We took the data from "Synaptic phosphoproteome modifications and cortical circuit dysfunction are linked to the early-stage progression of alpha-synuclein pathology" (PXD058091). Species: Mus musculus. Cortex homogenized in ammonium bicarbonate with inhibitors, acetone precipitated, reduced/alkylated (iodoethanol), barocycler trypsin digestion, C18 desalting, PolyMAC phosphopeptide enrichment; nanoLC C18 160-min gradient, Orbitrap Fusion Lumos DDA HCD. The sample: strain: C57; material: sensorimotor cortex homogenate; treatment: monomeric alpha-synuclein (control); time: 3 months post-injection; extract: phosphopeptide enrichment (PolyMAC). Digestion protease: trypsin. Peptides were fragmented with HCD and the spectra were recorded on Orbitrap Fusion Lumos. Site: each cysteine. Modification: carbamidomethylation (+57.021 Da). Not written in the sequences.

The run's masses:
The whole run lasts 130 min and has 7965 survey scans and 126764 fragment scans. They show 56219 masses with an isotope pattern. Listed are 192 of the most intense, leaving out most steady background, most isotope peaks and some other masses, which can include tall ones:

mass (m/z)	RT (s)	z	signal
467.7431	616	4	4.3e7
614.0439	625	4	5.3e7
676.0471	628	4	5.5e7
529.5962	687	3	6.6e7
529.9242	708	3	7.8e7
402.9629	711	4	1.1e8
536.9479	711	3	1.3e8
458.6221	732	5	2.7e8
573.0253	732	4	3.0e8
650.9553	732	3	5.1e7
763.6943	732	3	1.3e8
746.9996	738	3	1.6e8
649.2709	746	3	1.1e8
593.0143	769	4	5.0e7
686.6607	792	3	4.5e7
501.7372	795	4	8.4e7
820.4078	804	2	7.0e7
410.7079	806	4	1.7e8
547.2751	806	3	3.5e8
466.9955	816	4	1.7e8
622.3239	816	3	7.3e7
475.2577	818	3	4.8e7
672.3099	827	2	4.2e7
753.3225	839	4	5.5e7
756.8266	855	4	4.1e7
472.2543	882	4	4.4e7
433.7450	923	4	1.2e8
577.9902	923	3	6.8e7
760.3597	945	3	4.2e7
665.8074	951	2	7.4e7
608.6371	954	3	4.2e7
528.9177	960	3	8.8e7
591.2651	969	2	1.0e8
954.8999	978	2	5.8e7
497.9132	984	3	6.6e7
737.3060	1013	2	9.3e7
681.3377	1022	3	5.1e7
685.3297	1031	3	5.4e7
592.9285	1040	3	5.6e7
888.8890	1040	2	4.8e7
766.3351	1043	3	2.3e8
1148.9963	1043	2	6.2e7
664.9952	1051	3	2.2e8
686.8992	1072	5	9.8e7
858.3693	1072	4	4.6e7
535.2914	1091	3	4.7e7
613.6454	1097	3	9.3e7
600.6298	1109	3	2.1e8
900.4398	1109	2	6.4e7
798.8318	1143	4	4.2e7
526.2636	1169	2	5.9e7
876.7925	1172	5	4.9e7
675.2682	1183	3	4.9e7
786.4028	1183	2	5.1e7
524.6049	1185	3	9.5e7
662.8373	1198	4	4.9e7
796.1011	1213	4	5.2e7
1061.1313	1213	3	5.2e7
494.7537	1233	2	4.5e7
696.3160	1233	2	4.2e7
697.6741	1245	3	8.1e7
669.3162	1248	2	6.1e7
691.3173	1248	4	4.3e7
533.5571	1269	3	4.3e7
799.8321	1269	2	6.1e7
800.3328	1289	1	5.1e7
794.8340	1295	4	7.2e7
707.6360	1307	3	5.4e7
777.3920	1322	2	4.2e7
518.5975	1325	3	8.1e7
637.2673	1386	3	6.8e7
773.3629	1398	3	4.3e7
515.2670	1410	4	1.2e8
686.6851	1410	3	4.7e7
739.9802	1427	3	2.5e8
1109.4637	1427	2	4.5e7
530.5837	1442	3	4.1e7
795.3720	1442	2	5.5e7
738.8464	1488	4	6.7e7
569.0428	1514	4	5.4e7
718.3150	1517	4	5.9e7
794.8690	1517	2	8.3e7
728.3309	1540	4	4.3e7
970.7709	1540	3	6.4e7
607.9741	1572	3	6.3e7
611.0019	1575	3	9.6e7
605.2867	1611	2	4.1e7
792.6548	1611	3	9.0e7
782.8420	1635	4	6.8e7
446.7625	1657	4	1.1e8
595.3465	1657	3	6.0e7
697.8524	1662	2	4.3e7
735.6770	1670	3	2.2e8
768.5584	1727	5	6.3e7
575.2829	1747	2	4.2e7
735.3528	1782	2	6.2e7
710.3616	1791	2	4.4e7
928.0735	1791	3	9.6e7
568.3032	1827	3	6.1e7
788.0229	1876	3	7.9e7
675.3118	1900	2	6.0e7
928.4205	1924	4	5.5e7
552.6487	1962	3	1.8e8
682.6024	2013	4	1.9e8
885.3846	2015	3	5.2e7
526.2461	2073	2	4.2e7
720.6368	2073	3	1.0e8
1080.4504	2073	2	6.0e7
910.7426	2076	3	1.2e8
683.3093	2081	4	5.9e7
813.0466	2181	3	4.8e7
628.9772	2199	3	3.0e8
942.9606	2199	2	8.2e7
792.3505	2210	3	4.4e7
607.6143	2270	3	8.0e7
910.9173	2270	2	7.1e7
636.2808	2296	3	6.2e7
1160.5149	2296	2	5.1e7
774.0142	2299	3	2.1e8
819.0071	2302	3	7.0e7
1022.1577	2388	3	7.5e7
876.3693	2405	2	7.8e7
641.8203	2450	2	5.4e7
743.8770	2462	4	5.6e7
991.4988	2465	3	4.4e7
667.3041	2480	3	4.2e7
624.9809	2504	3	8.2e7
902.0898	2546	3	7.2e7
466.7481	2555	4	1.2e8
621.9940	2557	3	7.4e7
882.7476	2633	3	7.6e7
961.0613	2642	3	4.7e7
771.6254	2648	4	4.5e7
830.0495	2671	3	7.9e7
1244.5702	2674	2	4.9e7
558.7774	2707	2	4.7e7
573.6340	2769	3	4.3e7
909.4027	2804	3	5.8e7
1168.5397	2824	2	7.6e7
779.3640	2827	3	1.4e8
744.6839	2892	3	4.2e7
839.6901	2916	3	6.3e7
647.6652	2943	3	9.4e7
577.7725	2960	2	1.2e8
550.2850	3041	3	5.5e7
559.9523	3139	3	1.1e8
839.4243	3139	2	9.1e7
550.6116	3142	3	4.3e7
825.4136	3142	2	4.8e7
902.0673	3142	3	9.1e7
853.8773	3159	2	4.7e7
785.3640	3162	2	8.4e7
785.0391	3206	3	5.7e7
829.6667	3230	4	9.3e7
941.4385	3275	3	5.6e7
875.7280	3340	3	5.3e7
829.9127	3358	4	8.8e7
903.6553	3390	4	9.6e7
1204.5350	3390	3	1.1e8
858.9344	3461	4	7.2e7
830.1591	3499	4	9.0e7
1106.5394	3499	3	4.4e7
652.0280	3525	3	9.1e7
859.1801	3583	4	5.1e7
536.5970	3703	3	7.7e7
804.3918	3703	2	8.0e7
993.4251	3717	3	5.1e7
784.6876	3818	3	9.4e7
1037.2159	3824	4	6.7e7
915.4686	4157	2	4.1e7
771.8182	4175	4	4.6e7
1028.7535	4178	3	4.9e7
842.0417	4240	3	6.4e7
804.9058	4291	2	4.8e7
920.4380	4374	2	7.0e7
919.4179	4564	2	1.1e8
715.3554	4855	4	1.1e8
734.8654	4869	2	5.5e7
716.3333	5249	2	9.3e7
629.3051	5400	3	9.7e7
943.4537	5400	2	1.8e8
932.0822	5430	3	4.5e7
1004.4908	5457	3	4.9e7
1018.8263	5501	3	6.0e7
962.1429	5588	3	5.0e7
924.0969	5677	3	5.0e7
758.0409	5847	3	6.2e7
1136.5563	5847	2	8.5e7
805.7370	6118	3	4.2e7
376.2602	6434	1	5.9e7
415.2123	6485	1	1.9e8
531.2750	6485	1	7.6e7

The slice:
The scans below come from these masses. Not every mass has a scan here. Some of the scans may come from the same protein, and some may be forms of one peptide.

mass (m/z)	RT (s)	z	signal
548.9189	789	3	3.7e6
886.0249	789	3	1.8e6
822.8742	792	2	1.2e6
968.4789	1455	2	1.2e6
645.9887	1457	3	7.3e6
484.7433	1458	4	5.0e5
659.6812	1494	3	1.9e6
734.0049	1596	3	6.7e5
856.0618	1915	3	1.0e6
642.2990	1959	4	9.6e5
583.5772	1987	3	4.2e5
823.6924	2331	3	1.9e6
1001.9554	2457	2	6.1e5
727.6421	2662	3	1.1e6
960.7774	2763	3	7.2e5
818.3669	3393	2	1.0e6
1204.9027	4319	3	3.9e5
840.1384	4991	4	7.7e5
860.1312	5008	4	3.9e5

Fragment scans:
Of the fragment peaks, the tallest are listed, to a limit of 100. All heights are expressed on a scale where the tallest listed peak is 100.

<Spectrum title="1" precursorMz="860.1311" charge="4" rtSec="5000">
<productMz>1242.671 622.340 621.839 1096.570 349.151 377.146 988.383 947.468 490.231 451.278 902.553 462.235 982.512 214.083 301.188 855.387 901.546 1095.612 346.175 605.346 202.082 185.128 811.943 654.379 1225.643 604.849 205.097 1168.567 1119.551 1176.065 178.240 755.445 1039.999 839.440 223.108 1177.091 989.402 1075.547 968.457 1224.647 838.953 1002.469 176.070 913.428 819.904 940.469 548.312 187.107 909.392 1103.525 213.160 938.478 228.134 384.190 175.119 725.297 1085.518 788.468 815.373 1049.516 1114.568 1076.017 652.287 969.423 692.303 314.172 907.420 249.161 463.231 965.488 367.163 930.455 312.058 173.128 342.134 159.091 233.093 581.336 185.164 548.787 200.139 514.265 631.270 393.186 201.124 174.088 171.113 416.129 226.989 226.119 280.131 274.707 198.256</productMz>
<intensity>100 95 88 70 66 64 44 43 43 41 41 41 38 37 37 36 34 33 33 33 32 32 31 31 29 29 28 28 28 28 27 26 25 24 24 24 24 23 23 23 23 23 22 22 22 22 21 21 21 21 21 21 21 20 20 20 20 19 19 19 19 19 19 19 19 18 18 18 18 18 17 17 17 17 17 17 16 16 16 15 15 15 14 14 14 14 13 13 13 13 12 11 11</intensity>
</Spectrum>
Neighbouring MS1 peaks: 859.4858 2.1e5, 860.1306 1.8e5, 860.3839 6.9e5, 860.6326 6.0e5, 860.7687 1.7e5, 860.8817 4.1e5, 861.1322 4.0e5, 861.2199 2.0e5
Leading candidate: S(ph)GSYLNSSINSAWS(ph)EHSLDPEDIRDELKK [0.30]; SGS(ph)YLNSSINSAWS(ph)EHSLDPEDIRDELKK [0.20]; S(ph)GSYLNSSINSAWSEHS(ph)LDPEDIRDELKK [0.15]; SGS(ph)YLNSSINSAWSEHS(ph)LDPEDIRDELKK [0.10]; none of these [0.25]
Positional isomers that this scan does not fully resolve.
Protein: Metabotropic glycine receptor (Gpr158, Q8C419), if the peptide is right
Assignments (first sequence):
159.091,immonium W
214.083,b3-H3PO4
301.188,y7+++
312.058,b3
377.146,b4-H3PO4
451.278,y7++
490.231,b5-H3PO4
514.265,EDIR internal
621.839,y10++
622.340,y10++ M+1
788.468,y6
901.546,y7
989.402,b9
1176.065,y20-H3PO4++
1225.643,y10-NH3
1242.671,y10

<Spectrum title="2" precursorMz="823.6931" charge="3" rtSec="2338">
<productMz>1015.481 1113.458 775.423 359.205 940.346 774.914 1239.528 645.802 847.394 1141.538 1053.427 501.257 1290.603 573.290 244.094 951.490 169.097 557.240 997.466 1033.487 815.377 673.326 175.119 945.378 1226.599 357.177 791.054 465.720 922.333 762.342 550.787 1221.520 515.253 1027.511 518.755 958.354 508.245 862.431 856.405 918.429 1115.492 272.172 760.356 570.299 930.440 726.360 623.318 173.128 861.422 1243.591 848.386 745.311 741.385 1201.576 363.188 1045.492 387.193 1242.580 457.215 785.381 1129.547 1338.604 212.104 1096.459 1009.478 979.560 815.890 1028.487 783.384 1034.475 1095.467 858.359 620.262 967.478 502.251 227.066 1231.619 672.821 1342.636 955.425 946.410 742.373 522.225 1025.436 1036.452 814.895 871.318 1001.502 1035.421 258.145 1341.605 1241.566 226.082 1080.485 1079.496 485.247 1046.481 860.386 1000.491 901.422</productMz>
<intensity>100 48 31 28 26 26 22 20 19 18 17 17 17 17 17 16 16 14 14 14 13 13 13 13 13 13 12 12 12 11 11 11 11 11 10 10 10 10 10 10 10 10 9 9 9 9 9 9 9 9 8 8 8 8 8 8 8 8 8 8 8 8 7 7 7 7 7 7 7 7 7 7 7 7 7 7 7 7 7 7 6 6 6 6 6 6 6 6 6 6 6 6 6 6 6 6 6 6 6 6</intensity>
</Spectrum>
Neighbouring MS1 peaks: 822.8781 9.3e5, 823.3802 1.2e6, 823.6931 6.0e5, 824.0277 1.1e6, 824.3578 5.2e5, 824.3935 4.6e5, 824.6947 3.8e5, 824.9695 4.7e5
Leading candidate: ETRTS(ph)SESIVSVPASSTSGS(ph)PSR [0.30]; ETRTSS(ph)ESIVSVPASSTSGS(ph)PSR [0.20]; ETRT(ph)SSESIVSVPASSTSGS(ph)PSR [0.20]; ET(ph)RTSSESIVSVPASSTSGS(ph)PSR [0.15]; none of these [0.15]
Positional isomers that this scan does not fully resolve.
Protein: Actin-binding LIM protein 2 (Ablim2, Q8BL65)
Assignments (first sequence):
175.119,y1
359.205,y3
387.193,b3
485.247,y5-H3PO4
508.245,y11-H3PO4++
557.240,y11++
620.262,b11-H2O++
673.326,y7-H3PO4
760.356,y8-H3PO4
847.394,y9-H3PO4
860.386,b8-H3PO4
871.318,b7
918.429,y10-H3PO4
940.346,b8-H2O
945.378,y9
958.354,b8
1015.481,y11-H3PO4
1053.427,b9-H2O
1095.467,y11-H2O
1113.458,y11
1201.576,y13-H3PO4
1239.528,b11-H2O
1338.604,b12-H2O

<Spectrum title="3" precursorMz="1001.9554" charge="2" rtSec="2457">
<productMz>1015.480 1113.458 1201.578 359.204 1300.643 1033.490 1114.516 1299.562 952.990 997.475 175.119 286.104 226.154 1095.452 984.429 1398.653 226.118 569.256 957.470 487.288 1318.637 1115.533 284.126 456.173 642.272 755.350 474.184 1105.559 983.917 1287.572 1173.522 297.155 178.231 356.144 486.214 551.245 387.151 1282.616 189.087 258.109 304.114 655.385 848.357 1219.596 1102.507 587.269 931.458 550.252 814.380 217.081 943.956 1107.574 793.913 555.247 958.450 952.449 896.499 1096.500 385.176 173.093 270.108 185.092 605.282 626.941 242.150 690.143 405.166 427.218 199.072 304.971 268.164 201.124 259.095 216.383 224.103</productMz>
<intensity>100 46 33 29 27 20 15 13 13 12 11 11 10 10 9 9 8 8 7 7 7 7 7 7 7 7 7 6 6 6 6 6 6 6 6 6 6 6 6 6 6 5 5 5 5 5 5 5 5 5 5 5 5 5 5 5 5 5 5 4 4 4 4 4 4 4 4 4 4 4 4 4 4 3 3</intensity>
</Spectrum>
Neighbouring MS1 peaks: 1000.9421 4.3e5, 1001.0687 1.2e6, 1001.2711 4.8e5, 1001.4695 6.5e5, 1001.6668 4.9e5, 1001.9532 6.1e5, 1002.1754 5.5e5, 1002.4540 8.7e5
Leading candidate: TSSESIVSVPASSTSGS(ph)PSR [0.55]; TSSESIVSVPASSTS(ph)GSPSR [0.10]; TSSESIVSVPASS(ph)TSGSPSR [0.10]; TSSESIVSVPAS(ph)STSGSPSR [0.05]; none of these [0.20]
Positional isomers that this scan does not fully resolve.
Protein: Actin-binding LIM protein 2 (Ablim2, Q8BL65)
Assignments (first sequence):
175.119,y1
185.092,PS internal
189.087,b2
199.072,SE-H2O internal
201.124,SI internal
217.081,SE internal
258.109,b3-H2O
268.164,VPA internal
286.104,SSE-H2O internal
304.114,SSE internal
359.204,y3
387.151,b4-H2O
405.166,b4
474.184,b5-H2O
587.269,b6-H2O
605.282,b6
1015.480,y11-H3PO4
1095.452,y11-H2O
1113.458,y11
1201.578,y13-H3PO4
1299.562,y13
1300.643,y14-H3PO4

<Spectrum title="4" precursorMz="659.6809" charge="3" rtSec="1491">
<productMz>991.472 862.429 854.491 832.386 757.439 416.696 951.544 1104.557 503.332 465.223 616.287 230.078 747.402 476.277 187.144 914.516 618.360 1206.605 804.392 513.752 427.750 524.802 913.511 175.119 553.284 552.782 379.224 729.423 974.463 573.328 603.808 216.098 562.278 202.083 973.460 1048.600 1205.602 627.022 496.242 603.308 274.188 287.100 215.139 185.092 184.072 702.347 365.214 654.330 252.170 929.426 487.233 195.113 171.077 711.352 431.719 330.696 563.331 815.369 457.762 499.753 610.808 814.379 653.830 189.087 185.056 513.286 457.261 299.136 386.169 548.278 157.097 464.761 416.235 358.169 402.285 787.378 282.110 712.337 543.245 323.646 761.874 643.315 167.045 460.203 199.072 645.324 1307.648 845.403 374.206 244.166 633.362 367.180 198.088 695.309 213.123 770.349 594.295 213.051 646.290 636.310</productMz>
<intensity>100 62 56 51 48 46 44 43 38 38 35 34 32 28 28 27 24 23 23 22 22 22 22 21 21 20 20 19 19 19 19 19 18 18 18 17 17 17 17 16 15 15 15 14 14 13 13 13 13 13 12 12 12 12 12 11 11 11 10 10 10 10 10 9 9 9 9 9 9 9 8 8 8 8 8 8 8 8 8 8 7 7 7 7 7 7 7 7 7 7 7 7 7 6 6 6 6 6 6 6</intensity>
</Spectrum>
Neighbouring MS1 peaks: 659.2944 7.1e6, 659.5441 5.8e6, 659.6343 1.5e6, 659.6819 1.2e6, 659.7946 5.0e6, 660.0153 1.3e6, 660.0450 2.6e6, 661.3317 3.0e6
Leading candidate: RRS(ph)PSPAPPPPPPPPPPR [0.50]; RRSPS(ph)PAPPPPPPPPPPR [0.40]
Positional isomers that this scan does not fully resolve.
Protein: Serine/arginine repetitive matrix protein 1 (Srrm1, Q52KI8)
Assignments (first sequence):
175.119,y1
323.646,b5-H2O++
330.696,y6++
379.224,y7++
416.235,b8-H3PO4++
416.696,b7++
427.750,y8++
464.761,b9-H3PO4++
465.223,b8++
476.277,y9++
513.286,b10-H3PO4++
513.752,b9++
524.802,y10++
562.278,b10++
563.331,y5
573.328,y11++
610.808,b11++
627.022,prec-H3PO4+++
646.290,b5-H2O
757.439,y7
804.392,a7
814.379,b7-H2O
832.386,b7
854.491,y8
951.544,y9
1048.600,y10

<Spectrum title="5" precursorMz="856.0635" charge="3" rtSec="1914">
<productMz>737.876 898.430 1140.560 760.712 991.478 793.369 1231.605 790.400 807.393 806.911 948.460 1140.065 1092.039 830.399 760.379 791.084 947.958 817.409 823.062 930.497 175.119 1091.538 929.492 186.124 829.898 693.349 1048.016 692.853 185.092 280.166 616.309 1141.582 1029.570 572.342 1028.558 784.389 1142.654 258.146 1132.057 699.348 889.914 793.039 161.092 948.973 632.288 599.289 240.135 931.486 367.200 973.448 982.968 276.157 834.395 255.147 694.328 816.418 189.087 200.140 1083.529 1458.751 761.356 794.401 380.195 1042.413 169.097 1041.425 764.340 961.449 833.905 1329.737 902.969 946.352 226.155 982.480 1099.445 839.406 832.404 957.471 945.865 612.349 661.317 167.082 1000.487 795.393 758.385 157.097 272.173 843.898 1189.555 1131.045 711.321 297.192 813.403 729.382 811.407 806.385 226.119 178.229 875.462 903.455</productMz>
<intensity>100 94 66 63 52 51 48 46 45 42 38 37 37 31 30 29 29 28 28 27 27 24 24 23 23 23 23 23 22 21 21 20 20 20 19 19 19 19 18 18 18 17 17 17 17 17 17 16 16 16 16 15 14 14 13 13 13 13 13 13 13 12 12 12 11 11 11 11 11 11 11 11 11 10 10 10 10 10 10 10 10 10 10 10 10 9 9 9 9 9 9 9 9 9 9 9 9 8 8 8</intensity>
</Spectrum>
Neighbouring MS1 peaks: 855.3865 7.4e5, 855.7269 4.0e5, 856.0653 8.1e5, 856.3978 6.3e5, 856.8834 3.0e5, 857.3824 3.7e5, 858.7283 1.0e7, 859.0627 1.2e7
Leading candidate: STPSLSVHS(ph)DSRPPSSTYQQAPR via the M+1 peak [0.85]; none of these [0.15]
Protein: Actin-binding LIM protein 2 (Ablim2, Q8BL65)
Assignments:
161.092,a2
175.119,y1
189.087,b2
255.147,y2-NH3
258.146,a3
272.173,y2
616.309,y11++
737.876,y13++
793.039,y21+++
793.369,y21+++ M+1
795.393,y14++
823.062,prec-H3PO4+++
829.898,y15-H3PO4++
830.399,y15-H3PO4++ M+1
898.430,y16-H3PO4++
947.958,y17-H3PO4++
948.460,y17-H3PO4++ M+1
991.478,y18-H3PO4++
1048.016,y19-H3PO4++
1091.538,y20-H3PO4++
1092.039,y20-H3PO4++ M+1
1140.065,y21-H3PO4++
1140.560,y21-H3PO4++ M+1
1231.605,y11

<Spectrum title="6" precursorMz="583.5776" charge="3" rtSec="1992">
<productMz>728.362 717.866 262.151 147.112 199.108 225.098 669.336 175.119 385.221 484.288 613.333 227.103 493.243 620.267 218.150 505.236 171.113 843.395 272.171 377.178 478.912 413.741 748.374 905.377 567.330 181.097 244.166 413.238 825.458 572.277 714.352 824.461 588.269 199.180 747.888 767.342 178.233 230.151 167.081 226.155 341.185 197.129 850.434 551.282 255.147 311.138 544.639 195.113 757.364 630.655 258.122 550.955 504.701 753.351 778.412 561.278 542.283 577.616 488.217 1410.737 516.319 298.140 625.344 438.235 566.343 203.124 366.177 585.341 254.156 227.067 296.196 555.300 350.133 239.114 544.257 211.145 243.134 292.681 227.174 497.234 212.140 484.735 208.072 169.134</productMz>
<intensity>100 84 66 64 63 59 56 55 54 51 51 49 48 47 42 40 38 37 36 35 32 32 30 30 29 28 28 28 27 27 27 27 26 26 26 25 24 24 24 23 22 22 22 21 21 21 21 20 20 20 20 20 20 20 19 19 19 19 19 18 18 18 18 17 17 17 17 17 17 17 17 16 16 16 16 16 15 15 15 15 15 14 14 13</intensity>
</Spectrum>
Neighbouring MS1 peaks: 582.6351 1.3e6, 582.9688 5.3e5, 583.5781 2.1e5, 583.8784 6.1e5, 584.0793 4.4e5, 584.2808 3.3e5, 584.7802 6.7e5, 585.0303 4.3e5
Leading candidate: RLDVEDS(ph)SFDQDSR [0.60]; RLDVEDSS(ph)FDQDSR [0.40]
Positional isomers that this scan does not fully resolve.
Protein: Actin-binding LIM protein 2 (Ablim2, Q8BL65)
Assignments (first sequence):
175.119,y1
262.151,y2
350.133,SFD internal
377.178,y3
385.221,b3
484.288,b4
488.217,y4-NH3
505.236,y4
585.341,a5
613.333,b5
620.267,y5
728.362,b6
767.342,y6

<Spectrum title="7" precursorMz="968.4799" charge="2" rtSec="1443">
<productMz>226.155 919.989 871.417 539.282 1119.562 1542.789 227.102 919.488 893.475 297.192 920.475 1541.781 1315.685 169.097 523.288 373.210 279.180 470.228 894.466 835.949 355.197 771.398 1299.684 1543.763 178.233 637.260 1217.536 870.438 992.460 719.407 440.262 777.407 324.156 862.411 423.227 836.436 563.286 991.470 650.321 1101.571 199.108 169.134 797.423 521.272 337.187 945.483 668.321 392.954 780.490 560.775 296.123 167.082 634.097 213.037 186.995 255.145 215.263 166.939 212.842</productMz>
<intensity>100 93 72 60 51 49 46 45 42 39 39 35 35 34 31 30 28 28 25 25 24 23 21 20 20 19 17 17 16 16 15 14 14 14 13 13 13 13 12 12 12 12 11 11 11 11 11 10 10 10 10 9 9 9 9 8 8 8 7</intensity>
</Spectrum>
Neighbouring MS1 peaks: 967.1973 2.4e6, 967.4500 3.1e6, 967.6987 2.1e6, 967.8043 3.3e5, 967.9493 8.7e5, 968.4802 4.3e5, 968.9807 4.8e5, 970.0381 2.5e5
Leading candidate: APKPEPVPEPKEPS(ph)PEK [0.99]
Protein: Serine/arginine repetitive matrix protein 1 (Srrm1, Q52KI8)
Assignments:
169.097,b2
279.180,b3-H2O
297.192,b3
324.156,PEP internal
355.197,y3-H2O
373.210,y3
423.227,PEPV internal
523.288,b5
539.282,y5-H3PO4
637.260,y5
668.321,y6-H3PO4
719.407,b7
771.398,y14-H3PO4++
893.475,y8-H3PO4
919.488,prec-H3PO4++
919.989,prec-H3PO4++ M+1
1119.562,y10-H3PO4
1217.536,y10
1299.684,b12
1315.685,y12-H3PO4
1541.781,y14-H3PO4
1542.789,y14-H3PO4 M+1

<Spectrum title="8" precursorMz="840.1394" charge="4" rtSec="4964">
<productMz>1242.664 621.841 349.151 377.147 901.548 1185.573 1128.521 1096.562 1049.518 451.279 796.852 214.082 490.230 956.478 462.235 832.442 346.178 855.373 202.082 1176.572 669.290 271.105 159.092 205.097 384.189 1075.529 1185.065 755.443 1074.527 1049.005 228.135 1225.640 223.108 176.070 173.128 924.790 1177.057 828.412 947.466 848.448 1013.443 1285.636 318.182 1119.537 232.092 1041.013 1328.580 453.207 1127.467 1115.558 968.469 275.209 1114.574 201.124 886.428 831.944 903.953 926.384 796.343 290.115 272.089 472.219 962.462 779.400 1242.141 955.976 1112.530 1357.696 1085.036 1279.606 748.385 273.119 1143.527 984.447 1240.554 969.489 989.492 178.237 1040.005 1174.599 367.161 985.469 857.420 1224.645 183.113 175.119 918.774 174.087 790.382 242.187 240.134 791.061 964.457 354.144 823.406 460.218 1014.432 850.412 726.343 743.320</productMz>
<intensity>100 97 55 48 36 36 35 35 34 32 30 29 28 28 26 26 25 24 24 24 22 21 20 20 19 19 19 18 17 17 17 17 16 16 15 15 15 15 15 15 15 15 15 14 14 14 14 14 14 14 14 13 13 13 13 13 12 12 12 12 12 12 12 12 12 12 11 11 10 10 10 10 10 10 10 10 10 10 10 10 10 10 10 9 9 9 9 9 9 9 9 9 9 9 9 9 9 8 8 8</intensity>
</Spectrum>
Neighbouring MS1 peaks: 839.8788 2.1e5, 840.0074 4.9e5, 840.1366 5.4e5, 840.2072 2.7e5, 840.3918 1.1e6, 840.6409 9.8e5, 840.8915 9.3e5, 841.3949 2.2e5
Leading candidate: SGSYLNS(ph)SINSAWSEHSLDPEDIRDELKK [0.30]; SGSYLNSS(ph)INSAWSEHSLDPEDIRDELKK [0.20]; SGSYLNSSINS(ph)AWSEHSLDPEDIRDELKK [0.10]; S(ph)GSYLNSSINSAWSEHSLDPEDIRDELKK [0.10]; none of these [0.30]
Positional isomers that this scan does not fully resolve.
Protein: Metabotropic glycine receptor (Gpr158, Q8C419), if the peptide is right
Assignments (first sequence):
159.092,immonium W
214.082,b3-H2O
232.092,b3
273.119,NSA internal
275.209,y2
377.147,b4-H2O
451.279,y7++
453.207,HSLD internal
490.230,b5-H2O
621.841,y10++
726.343,PEDIRD internal
779.400,y13++
790.382,y20+++
901.548,y7
903.953,y15-NH3++
947.466,y16-NH3++
955.976,y16++
1040.005,y17-H2O++
1049.005,y17++
1075.529,y18-H2O++
1119.537,y19-NH3++
1176.572,y20-NH3++
1185.065,y20++
1185.573,y20++ M+1
1224.645,y10-H2O
1225.640,y10-NH3
1242.664,y10
1357.696,y11

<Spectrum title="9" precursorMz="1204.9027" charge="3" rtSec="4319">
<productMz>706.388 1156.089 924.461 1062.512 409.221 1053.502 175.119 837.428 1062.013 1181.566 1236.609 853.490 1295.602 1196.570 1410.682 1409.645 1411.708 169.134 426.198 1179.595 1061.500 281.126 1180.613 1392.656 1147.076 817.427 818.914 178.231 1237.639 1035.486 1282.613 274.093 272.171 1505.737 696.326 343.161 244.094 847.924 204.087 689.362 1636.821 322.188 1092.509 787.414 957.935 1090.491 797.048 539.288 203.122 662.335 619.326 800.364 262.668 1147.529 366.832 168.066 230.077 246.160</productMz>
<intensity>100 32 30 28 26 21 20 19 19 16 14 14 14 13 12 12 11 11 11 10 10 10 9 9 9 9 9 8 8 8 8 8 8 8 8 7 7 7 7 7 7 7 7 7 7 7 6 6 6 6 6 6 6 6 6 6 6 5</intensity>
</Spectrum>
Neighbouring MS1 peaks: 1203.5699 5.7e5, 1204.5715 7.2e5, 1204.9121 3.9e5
Leading candidate: VMLPNS(ph)PEALGQATPGTSSGPGASSGPGGDHSELIVR via the M+2 peak [0.35]; VMLPNSPEALGQAT(ph)PGTSSGPGASSGPGGDHSELIVR via the M+2 peak [0.15]; VMLPN(deam)SPEALGQAT(ph)PGTSSGPGASSGPGGDHSELIVR via the M+1 peak [0.05]; none of these [0.45]
Protein: Elongation factor 1-delta (Eef1d, Q91VK2), if the peptide is right
Assignments (first sequence):
175.119,y1
203.122,a2
662.335,y13++
853.490,y7
1061.500,y23++
1147.529,y25++
1179.595,y11
1236.609,y12
1392.656,y14-H2O
1410.682,y14

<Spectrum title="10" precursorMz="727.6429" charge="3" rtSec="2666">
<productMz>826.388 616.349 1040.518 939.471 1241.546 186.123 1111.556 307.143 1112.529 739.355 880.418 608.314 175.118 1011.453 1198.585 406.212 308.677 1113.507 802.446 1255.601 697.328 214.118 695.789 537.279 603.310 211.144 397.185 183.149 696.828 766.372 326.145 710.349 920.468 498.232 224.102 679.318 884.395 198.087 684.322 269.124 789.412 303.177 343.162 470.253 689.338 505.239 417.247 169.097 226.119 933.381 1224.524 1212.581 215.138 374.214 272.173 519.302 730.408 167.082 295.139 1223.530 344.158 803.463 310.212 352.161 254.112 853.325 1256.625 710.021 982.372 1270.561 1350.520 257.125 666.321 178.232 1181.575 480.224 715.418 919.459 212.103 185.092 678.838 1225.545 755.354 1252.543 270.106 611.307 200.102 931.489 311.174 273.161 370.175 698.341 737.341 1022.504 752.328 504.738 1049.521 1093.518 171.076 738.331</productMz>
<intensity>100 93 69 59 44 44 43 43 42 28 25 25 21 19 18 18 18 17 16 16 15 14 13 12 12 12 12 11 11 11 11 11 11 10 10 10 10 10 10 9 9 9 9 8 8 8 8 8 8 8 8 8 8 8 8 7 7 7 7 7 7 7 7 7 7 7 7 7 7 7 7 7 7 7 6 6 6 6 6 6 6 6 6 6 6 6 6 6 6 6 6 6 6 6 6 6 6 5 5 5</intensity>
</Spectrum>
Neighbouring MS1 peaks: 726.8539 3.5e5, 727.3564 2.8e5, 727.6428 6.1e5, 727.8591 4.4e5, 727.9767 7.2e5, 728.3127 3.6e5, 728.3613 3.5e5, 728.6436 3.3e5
Leading candidate: LKEDS(ph)EAES(ph)TESVPLVCK [0.70]; LKEDS(ph)EAEST(ph)ESVPLVCK [0.25]
Positional isomers that this scan does not fully resolve.
Protein: Metabotropic glycine receptor (Gpr158, Q8C419)
Assignments (first sequence):
307.143,y2
308.677,y5++
406.212,y3
519.302,y4
616.349,y5
684.322,b6-H3PO4
715.418,y6
755.354,b7-H3PO4
802.446,y7
853.325,b7
884.395,b8-H3PO4
931.489,y8
982.372,b8
Probable co-eluting peptide: AGAGSATLSMAYAGAR (2+, m/z 727.86): y1 175.118, b3 200.102, b4 257.125, y3 303.177, b5 344.158, y4 374.214, y5 537.279, y6 608.314, y7 739.355, y8 826.388, y9 939.471, y10 1040.518, y11 1111.556, y12 1198.585, y13 1255.601

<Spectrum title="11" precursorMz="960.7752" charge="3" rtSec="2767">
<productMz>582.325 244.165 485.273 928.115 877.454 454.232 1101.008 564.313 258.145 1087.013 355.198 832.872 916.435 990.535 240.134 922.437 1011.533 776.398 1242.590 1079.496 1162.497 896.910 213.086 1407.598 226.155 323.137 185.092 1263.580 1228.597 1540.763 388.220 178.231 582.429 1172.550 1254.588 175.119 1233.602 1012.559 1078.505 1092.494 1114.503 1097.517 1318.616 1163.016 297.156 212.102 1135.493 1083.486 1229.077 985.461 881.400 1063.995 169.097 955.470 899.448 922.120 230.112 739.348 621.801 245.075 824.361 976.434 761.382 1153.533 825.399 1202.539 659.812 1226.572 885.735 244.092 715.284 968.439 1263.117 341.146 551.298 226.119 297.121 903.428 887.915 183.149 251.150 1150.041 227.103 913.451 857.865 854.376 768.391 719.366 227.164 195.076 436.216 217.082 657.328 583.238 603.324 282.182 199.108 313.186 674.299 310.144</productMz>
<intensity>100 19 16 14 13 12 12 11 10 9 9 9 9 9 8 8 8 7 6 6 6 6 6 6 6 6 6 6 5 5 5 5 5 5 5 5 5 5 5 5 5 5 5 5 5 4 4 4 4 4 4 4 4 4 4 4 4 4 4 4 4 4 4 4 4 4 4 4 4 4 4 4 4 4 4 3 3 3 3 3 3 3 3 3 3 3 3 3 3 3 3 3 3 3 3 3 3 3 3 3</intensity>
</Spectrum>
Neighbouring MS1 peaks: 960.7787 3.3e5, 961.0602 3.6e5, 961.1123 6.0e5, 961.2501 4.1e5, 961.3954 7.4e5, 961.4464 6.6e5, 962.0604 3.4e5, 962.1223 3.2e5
Leading candidate: KES(ph)LSESRDLDGSYDQLTGHPPGPSK [0.75]; KESLS(ph)ESRDLDGSYDQLTGHPPGPSK [0.15]; KESLSES(ph)RDLDGSYDQLTGHPPGPSK [0.05]
Positional isomers that this scan does not fully resolve.
Protein: Kv channel-interacting protein 2 (Kcnip2, Q3YAB3)
Assignments (first sequence):
185.092,PS internal
217.082,SE internal
240.134,b2-H2O
244.092,DQ internal
258.145,b2
313.186,y3-H2O
388.220,y4
436.216,PPGPS internal
485.273,y5
551.298,y11-NH3++
564.313,y6-H2O
582.325,y6
621.801,b11-H3PO4++
776.398,y8
824.361,b14++
832.872,b15-H3PO4++
877.454,y9
896.910,b16-H3PO4++
899.448,b8-H3PO4
928.115,prec-H3PO4+++
990.535,y10
1063.995,y20++
1101.008,b20-H3PO4++
1226.572,b23-H3PO4++
1228.597,y23++
1233.602,y12
1242.590,b11-H3PO4
1263.117,y24-H3PO4++
1318.616,b25-H3PO4++
1540.763,y15

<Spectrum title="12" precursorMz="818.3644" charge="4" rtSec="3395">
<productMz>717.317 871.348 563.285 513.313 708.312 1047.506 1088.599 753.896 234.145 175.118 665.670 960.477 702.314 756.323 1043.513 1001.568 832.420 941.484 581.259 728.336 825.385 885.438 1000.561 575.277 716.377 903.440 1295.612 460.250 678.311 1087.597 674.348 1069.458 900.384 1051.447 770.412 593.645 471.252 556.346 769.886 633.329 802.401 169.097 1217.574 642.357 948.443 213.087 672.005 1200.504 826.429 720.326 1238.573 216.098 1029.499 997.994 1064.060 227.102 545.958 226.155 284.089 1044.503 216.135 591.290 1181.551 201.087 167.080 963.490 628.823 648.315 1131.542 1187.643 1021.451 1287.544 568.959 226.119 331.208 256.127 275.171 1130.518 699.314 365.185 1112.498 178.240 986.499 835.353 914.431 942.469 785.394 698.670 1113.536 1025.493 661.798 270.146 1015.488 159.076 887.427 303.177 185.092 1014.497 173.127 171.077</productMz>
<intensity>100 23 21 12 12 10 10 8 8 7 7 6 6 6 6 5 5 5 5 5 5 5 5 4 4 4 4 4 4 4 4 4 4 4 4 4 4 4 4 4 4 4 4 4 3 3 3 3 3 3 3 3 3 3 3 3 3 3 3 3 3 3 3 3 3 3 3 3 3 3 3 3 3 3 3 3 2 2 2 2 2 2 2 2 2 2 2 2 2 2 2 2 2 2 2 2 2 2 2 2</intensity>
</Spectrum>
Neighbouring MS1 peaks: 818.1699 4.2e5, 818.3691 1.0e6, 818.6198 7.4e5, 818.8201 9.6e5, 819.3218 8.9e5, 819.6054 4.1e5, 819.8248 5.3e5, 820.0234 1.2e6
Leading candidate: GDADTRTNS(ph)PDLDSQSLSLSSGTDQEPLQR [0.40]; GDADTRTNSPDLDSQSLS(ph)LSSGTDQEPLQR [0.15]; GDADTRTNSPDLDSQS(ph)LSLSSGTDQEPLQR [0.10]; GDADTRTNSPDLDS(ph)QSLSLSSGTDQEPLQR [0.10]; none of these [0.25]
Positional isomers that this scan does not fully resolve.
Protein: Actin-binding LIM protein 2 (Ablim2, Q8BL65), if the peptide is right
Assignments (first sequence):
175.118,y1
216.098,a3
303.177,y2
513.313,y4
642.357,y5
699.314,b7-H2O
717.317,b7
770.412,y6
885.438,y7
900.384,b9-H3PO4
986.499,y8
1025.493,y9-H2O
1043.513,y9
1217.574,y11

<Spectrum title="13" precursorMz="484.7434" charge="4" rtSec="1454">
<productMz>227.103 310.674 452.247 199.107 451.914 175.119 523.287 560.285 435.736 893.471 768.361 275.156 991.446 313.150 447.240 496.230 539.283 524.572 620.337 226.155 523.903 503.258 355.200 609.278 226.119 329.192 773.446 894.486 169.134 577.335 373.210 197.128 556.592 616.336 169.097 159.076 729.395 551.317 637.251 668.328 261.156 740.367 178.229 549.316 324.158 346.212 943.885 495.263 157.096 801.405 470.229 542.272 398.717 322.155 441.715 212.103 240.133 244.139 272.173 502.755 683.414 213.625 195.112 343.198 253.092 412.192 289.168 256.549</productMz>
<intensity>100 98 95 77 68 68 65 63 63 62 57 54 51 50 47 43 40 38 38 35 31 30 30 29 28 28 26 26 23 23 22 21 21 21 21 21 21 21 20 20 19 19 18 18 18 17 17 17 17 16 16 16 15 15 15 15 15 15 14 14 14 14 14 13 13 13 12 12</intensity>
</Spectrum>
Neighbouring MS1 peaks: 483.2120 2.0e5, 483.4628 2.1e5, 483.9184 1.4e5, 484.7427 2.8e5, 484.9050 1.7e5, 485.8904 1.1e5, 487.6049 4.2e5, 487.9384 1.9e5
The same neutral mass as scan 7, in a different charge state and at about the same time. Shared peaks include that scan's b2, b5, y3 and y5.
Leading candidate: APKPEPVPEPKEPS(ph)PEK [0.99]
Protein: Serine/arginine repetitive matrix protein 1 (Srrm1, Q52KI8)
Assignments:
169.097,b2
310.674,b6++
355.200,y3-H2O
373.210,y3
398.717,y7-H3PO4++
447.240,y8-H3PO4++
452.247,PKPE internal
496.230,y8++
523.287,b5
539.283,y5-H3PO4
560.285,y10-H3PO4++
609.278,y10++
620.337,b6
637.251,y5
668.328,y6-H3PO4
893.471,y8-H3PO4
991.446,y8

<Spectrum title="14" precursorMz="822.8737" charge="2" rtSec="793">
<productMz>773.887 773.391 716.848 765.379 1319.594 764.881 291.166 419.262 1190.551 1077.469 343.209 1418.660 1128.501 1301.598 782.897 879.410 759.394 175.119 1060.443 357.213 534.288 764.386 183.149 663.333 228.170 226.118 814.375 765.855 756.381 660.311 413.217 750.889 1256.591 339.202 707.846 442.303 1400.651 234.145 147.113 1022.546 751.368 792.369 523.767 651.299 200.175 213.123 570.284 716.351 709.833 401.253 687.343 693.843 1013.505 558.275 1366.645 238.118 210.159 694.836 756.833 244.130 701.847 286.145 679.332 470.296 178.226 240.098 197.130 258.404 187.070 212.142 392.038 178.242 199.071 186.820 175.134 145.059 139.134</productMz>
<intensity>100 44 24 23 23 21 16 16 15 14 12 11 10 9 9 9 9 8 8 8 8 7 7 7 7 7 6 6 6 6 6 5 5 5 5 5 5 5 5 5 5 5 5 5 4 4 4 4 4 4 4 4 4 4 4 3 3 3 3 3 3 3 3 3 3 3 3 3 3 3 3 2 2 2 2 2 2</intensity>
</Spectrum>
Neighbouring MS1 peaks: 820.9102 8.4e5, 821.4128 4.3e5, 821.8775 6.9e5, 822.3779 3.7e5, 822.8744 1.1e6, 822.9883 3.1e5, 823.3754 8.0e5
Leading candidate: KVELS(ph)ESEEDKGSK [0.90]; KVELSES(ph)EEDKGSK [0.05]
Positional isomers that this scan does not fully resolve.
Protein: Serine/arginine repetitive matrix protein 1 (Srrm1, Q52KI8)
Assignments (first sequence):
145.059,GS internal
147.113,y1
200.175,a2
210.159,b2-H2O
228.170,b2
234.145,y2
244.130,DK internal
291.166,y3
339.202,b3-H2O
357.213,b3
401.253,y4-H2O
419.262,y4
442.303,a4
470.296,b4
534.288,y5
663.333,y6
709.833,y13-H3PO4++
773.887,prec-H3PO4++
792.369,y7
879.410,y8
1077.469,y10-H3PO4
1128.501,b10-H3PO4
1190.551,y11-H3PO4
1256.591,b11-H3PO4
1319.594,y12-H3PO4
1400.651,b13-H3PO4
1418.660,y13-H3PO4

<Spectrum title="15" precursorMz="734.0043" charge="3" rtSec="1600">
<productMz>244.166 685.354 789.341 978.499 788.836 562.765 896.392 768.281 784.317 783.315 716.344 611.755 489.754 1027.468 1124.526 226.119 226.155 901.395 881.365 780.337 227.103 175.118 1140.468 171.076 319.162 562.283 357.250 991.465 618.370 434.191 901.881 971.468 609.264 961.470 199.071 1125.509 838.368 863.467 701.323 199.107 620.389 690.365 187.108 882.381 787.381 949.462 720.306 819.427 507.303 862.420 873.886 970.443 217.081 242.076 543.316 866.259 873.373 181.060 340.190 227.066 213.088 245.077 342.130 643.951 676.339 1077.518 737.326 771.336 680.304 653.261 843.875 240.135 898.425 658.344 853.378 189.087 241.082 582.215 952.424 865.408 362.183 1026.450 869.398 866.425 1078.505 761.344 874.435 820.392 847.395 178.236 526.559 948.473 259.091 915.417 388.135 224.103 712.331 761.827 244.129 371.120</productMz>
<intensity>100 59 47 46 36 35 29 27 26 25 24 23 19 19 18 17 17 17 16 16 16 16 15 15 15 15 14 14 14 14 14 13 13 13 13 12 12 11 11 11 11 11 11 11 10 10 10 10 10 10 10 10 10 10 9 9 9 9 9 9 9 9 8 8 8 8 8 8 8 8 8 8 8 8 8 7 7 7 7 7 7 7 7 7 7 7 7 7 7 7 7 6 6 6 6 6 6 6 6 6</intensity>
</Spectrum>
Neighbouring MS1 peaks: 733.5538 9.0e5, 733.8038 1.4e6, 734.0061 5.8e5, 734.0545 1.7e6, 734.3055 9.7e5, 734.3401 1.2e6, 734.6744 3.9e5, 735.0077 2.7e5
Leading candidate: IKQHLENDPGS(ph)NEDADIPK [0.99]
Protein: Thioredoxin-like protein 1 (Txnl1, Q8CDN6)
Assignments:
226.155,y2-H2O
244.166,y2
357.250,y3
489.754,b8++
507.303,b4
543.316,y5
562.765,y11-H3PO4++
611.755,y11++
620.389,b5
658.344,y6
787.381,y7
863.467,b7
961.470,b8-NH3
970.443,y9-H3PO4
978.499,b8
1027.468,y10-H3PO4
1124.526,y11-H3PO4

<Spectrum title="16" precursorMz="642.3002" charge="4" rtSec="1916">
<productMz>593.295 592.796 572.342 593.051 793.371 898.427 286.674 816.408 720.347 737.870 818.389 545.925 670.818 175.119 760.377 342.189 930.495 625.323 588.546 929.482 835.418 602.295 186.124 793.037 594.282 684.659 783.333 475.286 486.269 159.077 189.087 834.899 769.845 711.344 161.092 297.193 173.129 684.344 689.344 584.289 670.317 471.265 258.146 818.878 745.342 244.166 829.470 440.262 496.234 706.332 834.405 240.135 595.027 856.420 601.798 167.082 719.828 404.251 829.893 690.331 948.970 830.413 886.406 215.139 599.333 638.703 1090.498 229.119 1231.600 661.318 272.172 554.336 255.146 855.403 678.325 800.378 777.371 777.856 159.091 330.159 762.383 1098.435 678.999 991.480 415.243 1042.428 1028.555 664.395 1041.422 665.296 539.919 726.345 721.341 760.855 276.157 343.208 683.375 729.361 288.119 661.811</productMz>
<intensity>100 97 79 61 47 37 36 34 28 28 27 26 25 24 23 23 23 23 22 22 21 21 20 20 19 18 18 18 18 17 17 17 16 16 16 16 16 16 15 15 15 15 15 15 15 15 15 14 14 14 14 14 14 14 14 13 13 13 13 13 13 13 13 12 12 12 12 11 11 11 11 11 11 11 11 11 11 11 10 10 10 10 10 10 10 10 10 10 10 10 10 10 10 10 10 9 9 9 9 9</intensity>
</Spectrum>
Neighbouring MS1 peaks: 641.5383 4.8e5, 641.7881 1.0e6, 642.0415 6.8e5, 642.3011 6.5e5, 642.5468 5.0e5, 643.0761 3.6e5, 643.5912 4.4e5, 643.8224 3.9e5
Leading candidate: STPSLSVHS(ph)DSRPPSSTYQQAPR via the M+1 peak [0.50]; STPSLSVHSDS(ph)RPPSSTYQQAPR via the M+1 peak [0.20]; STPSLSVHSDSRPPS(ph)STYQQAPR via the M+1 peak [0.05]; STPSLSVHSDSRPPSS(ph)TYQQAPR via the M+1 peak [0.05]; none of these [0.20]
Positional isomers that this scan does not fully resolve.
Protein: Actin-binding LIM protein 2 (Ablim2, Q8BL65)
Assignments (first sequence):
161.092,a2
175.119,y1
189.087,b2
255.146,y2-NH3
258.146,a3
272.172,y2
343.208,y3
471.265,y4
595.027,y21++++
599.333,y5
729.361,y13-NH3++
737.870,y13++
762.383,y6
793.037,y21+++
793.371,y21+++ M+1
829.893,y15-H3PO4++
898.427,y16-H3PO4++
991.480,y18-H3PO4++
1231.600,y11

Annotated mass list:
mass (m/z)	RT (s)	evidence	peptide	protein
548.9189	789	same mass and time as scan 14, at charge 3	KVELS(ph)ESEEDKGSK (site uncertain)	Srrm1
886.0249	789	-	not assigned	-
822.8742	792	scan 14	KVELS(ph)ESEEDKGSK (site uncertain)	Srrm1
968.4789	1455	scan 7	APKPEPVPEPKEPS(ph)PEK	Srrm1
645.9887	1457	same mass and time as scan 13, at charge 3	APKPEPVPEPKEPS(ph)PEK	Srrm1
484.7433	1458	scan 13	APKPEPVPEPKEPS(ph)PEK	Srrm1
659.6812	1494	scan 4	RRS(ph)PSPAPPPPPPPPPPR (site uncertain)	Srrm1
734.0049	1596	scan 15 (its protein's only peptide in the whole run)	IKQHLENDPGS(ph)NEDADIPK	Txnl1 (rests on one peptide)
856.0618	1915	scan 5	STPSLSVHS(ph)DSRPPSSTYQQAPR via the M+1 peak	Ablim2
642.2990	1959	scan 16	STPSLSVHS(ph)DSRPPSSTYQQAPR via the M+1 peak (site uncertain)	Ablim2
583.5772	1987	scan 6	RLDVEDS(ph)SFDQDSR (site uncertain)	Ablim2
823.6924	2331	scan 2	ETRTS(ph)SESIVSVPASSTSGS(ph)PSR (site uncertain)	Ablim2
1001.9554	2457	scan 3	TSSESIVSVPASSTSGS(ph)PSR (site uncertain)	Ablim2
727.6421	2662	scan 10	LKEDS(ph)EAES(ph)TESVPLVCK (site uncertain)	Gpr158
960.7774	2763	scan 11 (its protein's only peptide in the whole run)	KES(ph)LSESRDLDGSYDQLTGHPPGPSK (site uncertain)	Kcnip2 (rests on one peptide)
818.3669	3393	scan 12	GDADTRTNS(ph)PDLDSQSLSLSSGTDQEPLQR (only a guess)	Ablim2, if the peptide is right
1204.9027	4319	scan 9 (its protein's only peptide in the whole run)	VMLPNS(ph)PEALGQATPGTSSGPGASSGPGGDHSELIVR via the M+2 peak (only a guess)	Eef1d, if the peptide is right (rests on one peptide)
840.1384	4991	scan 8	SGSYLNS(ph)SINSAWSEHSLDPEDIRDELKK (only a guess)	Gpr158, if the peptide is right
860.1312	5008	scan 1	S(ph)GSYLNSSINSAWS(ph)EHSLDPEDIRDELKK (only a guess)	Gpr158, if the peptide is right

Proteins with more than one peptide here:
- Scans 2, 3, 5, 6 and 16: 4 peptides of Actin-binding LIM protein 2 (Ablim2, Q8BL65). These scans cover residues 275-297, 397-419 and 446-459 of its 612 residues. Scan 12 may belong here too.
- Scans 4, 7, 13 and 14: 3 peptides of Serine/arginine repetitive matrix protein 1 (Srrm1, Q52KI8). These scans cover residues 247-263, 457-470 and 570-587 of its 946 residues.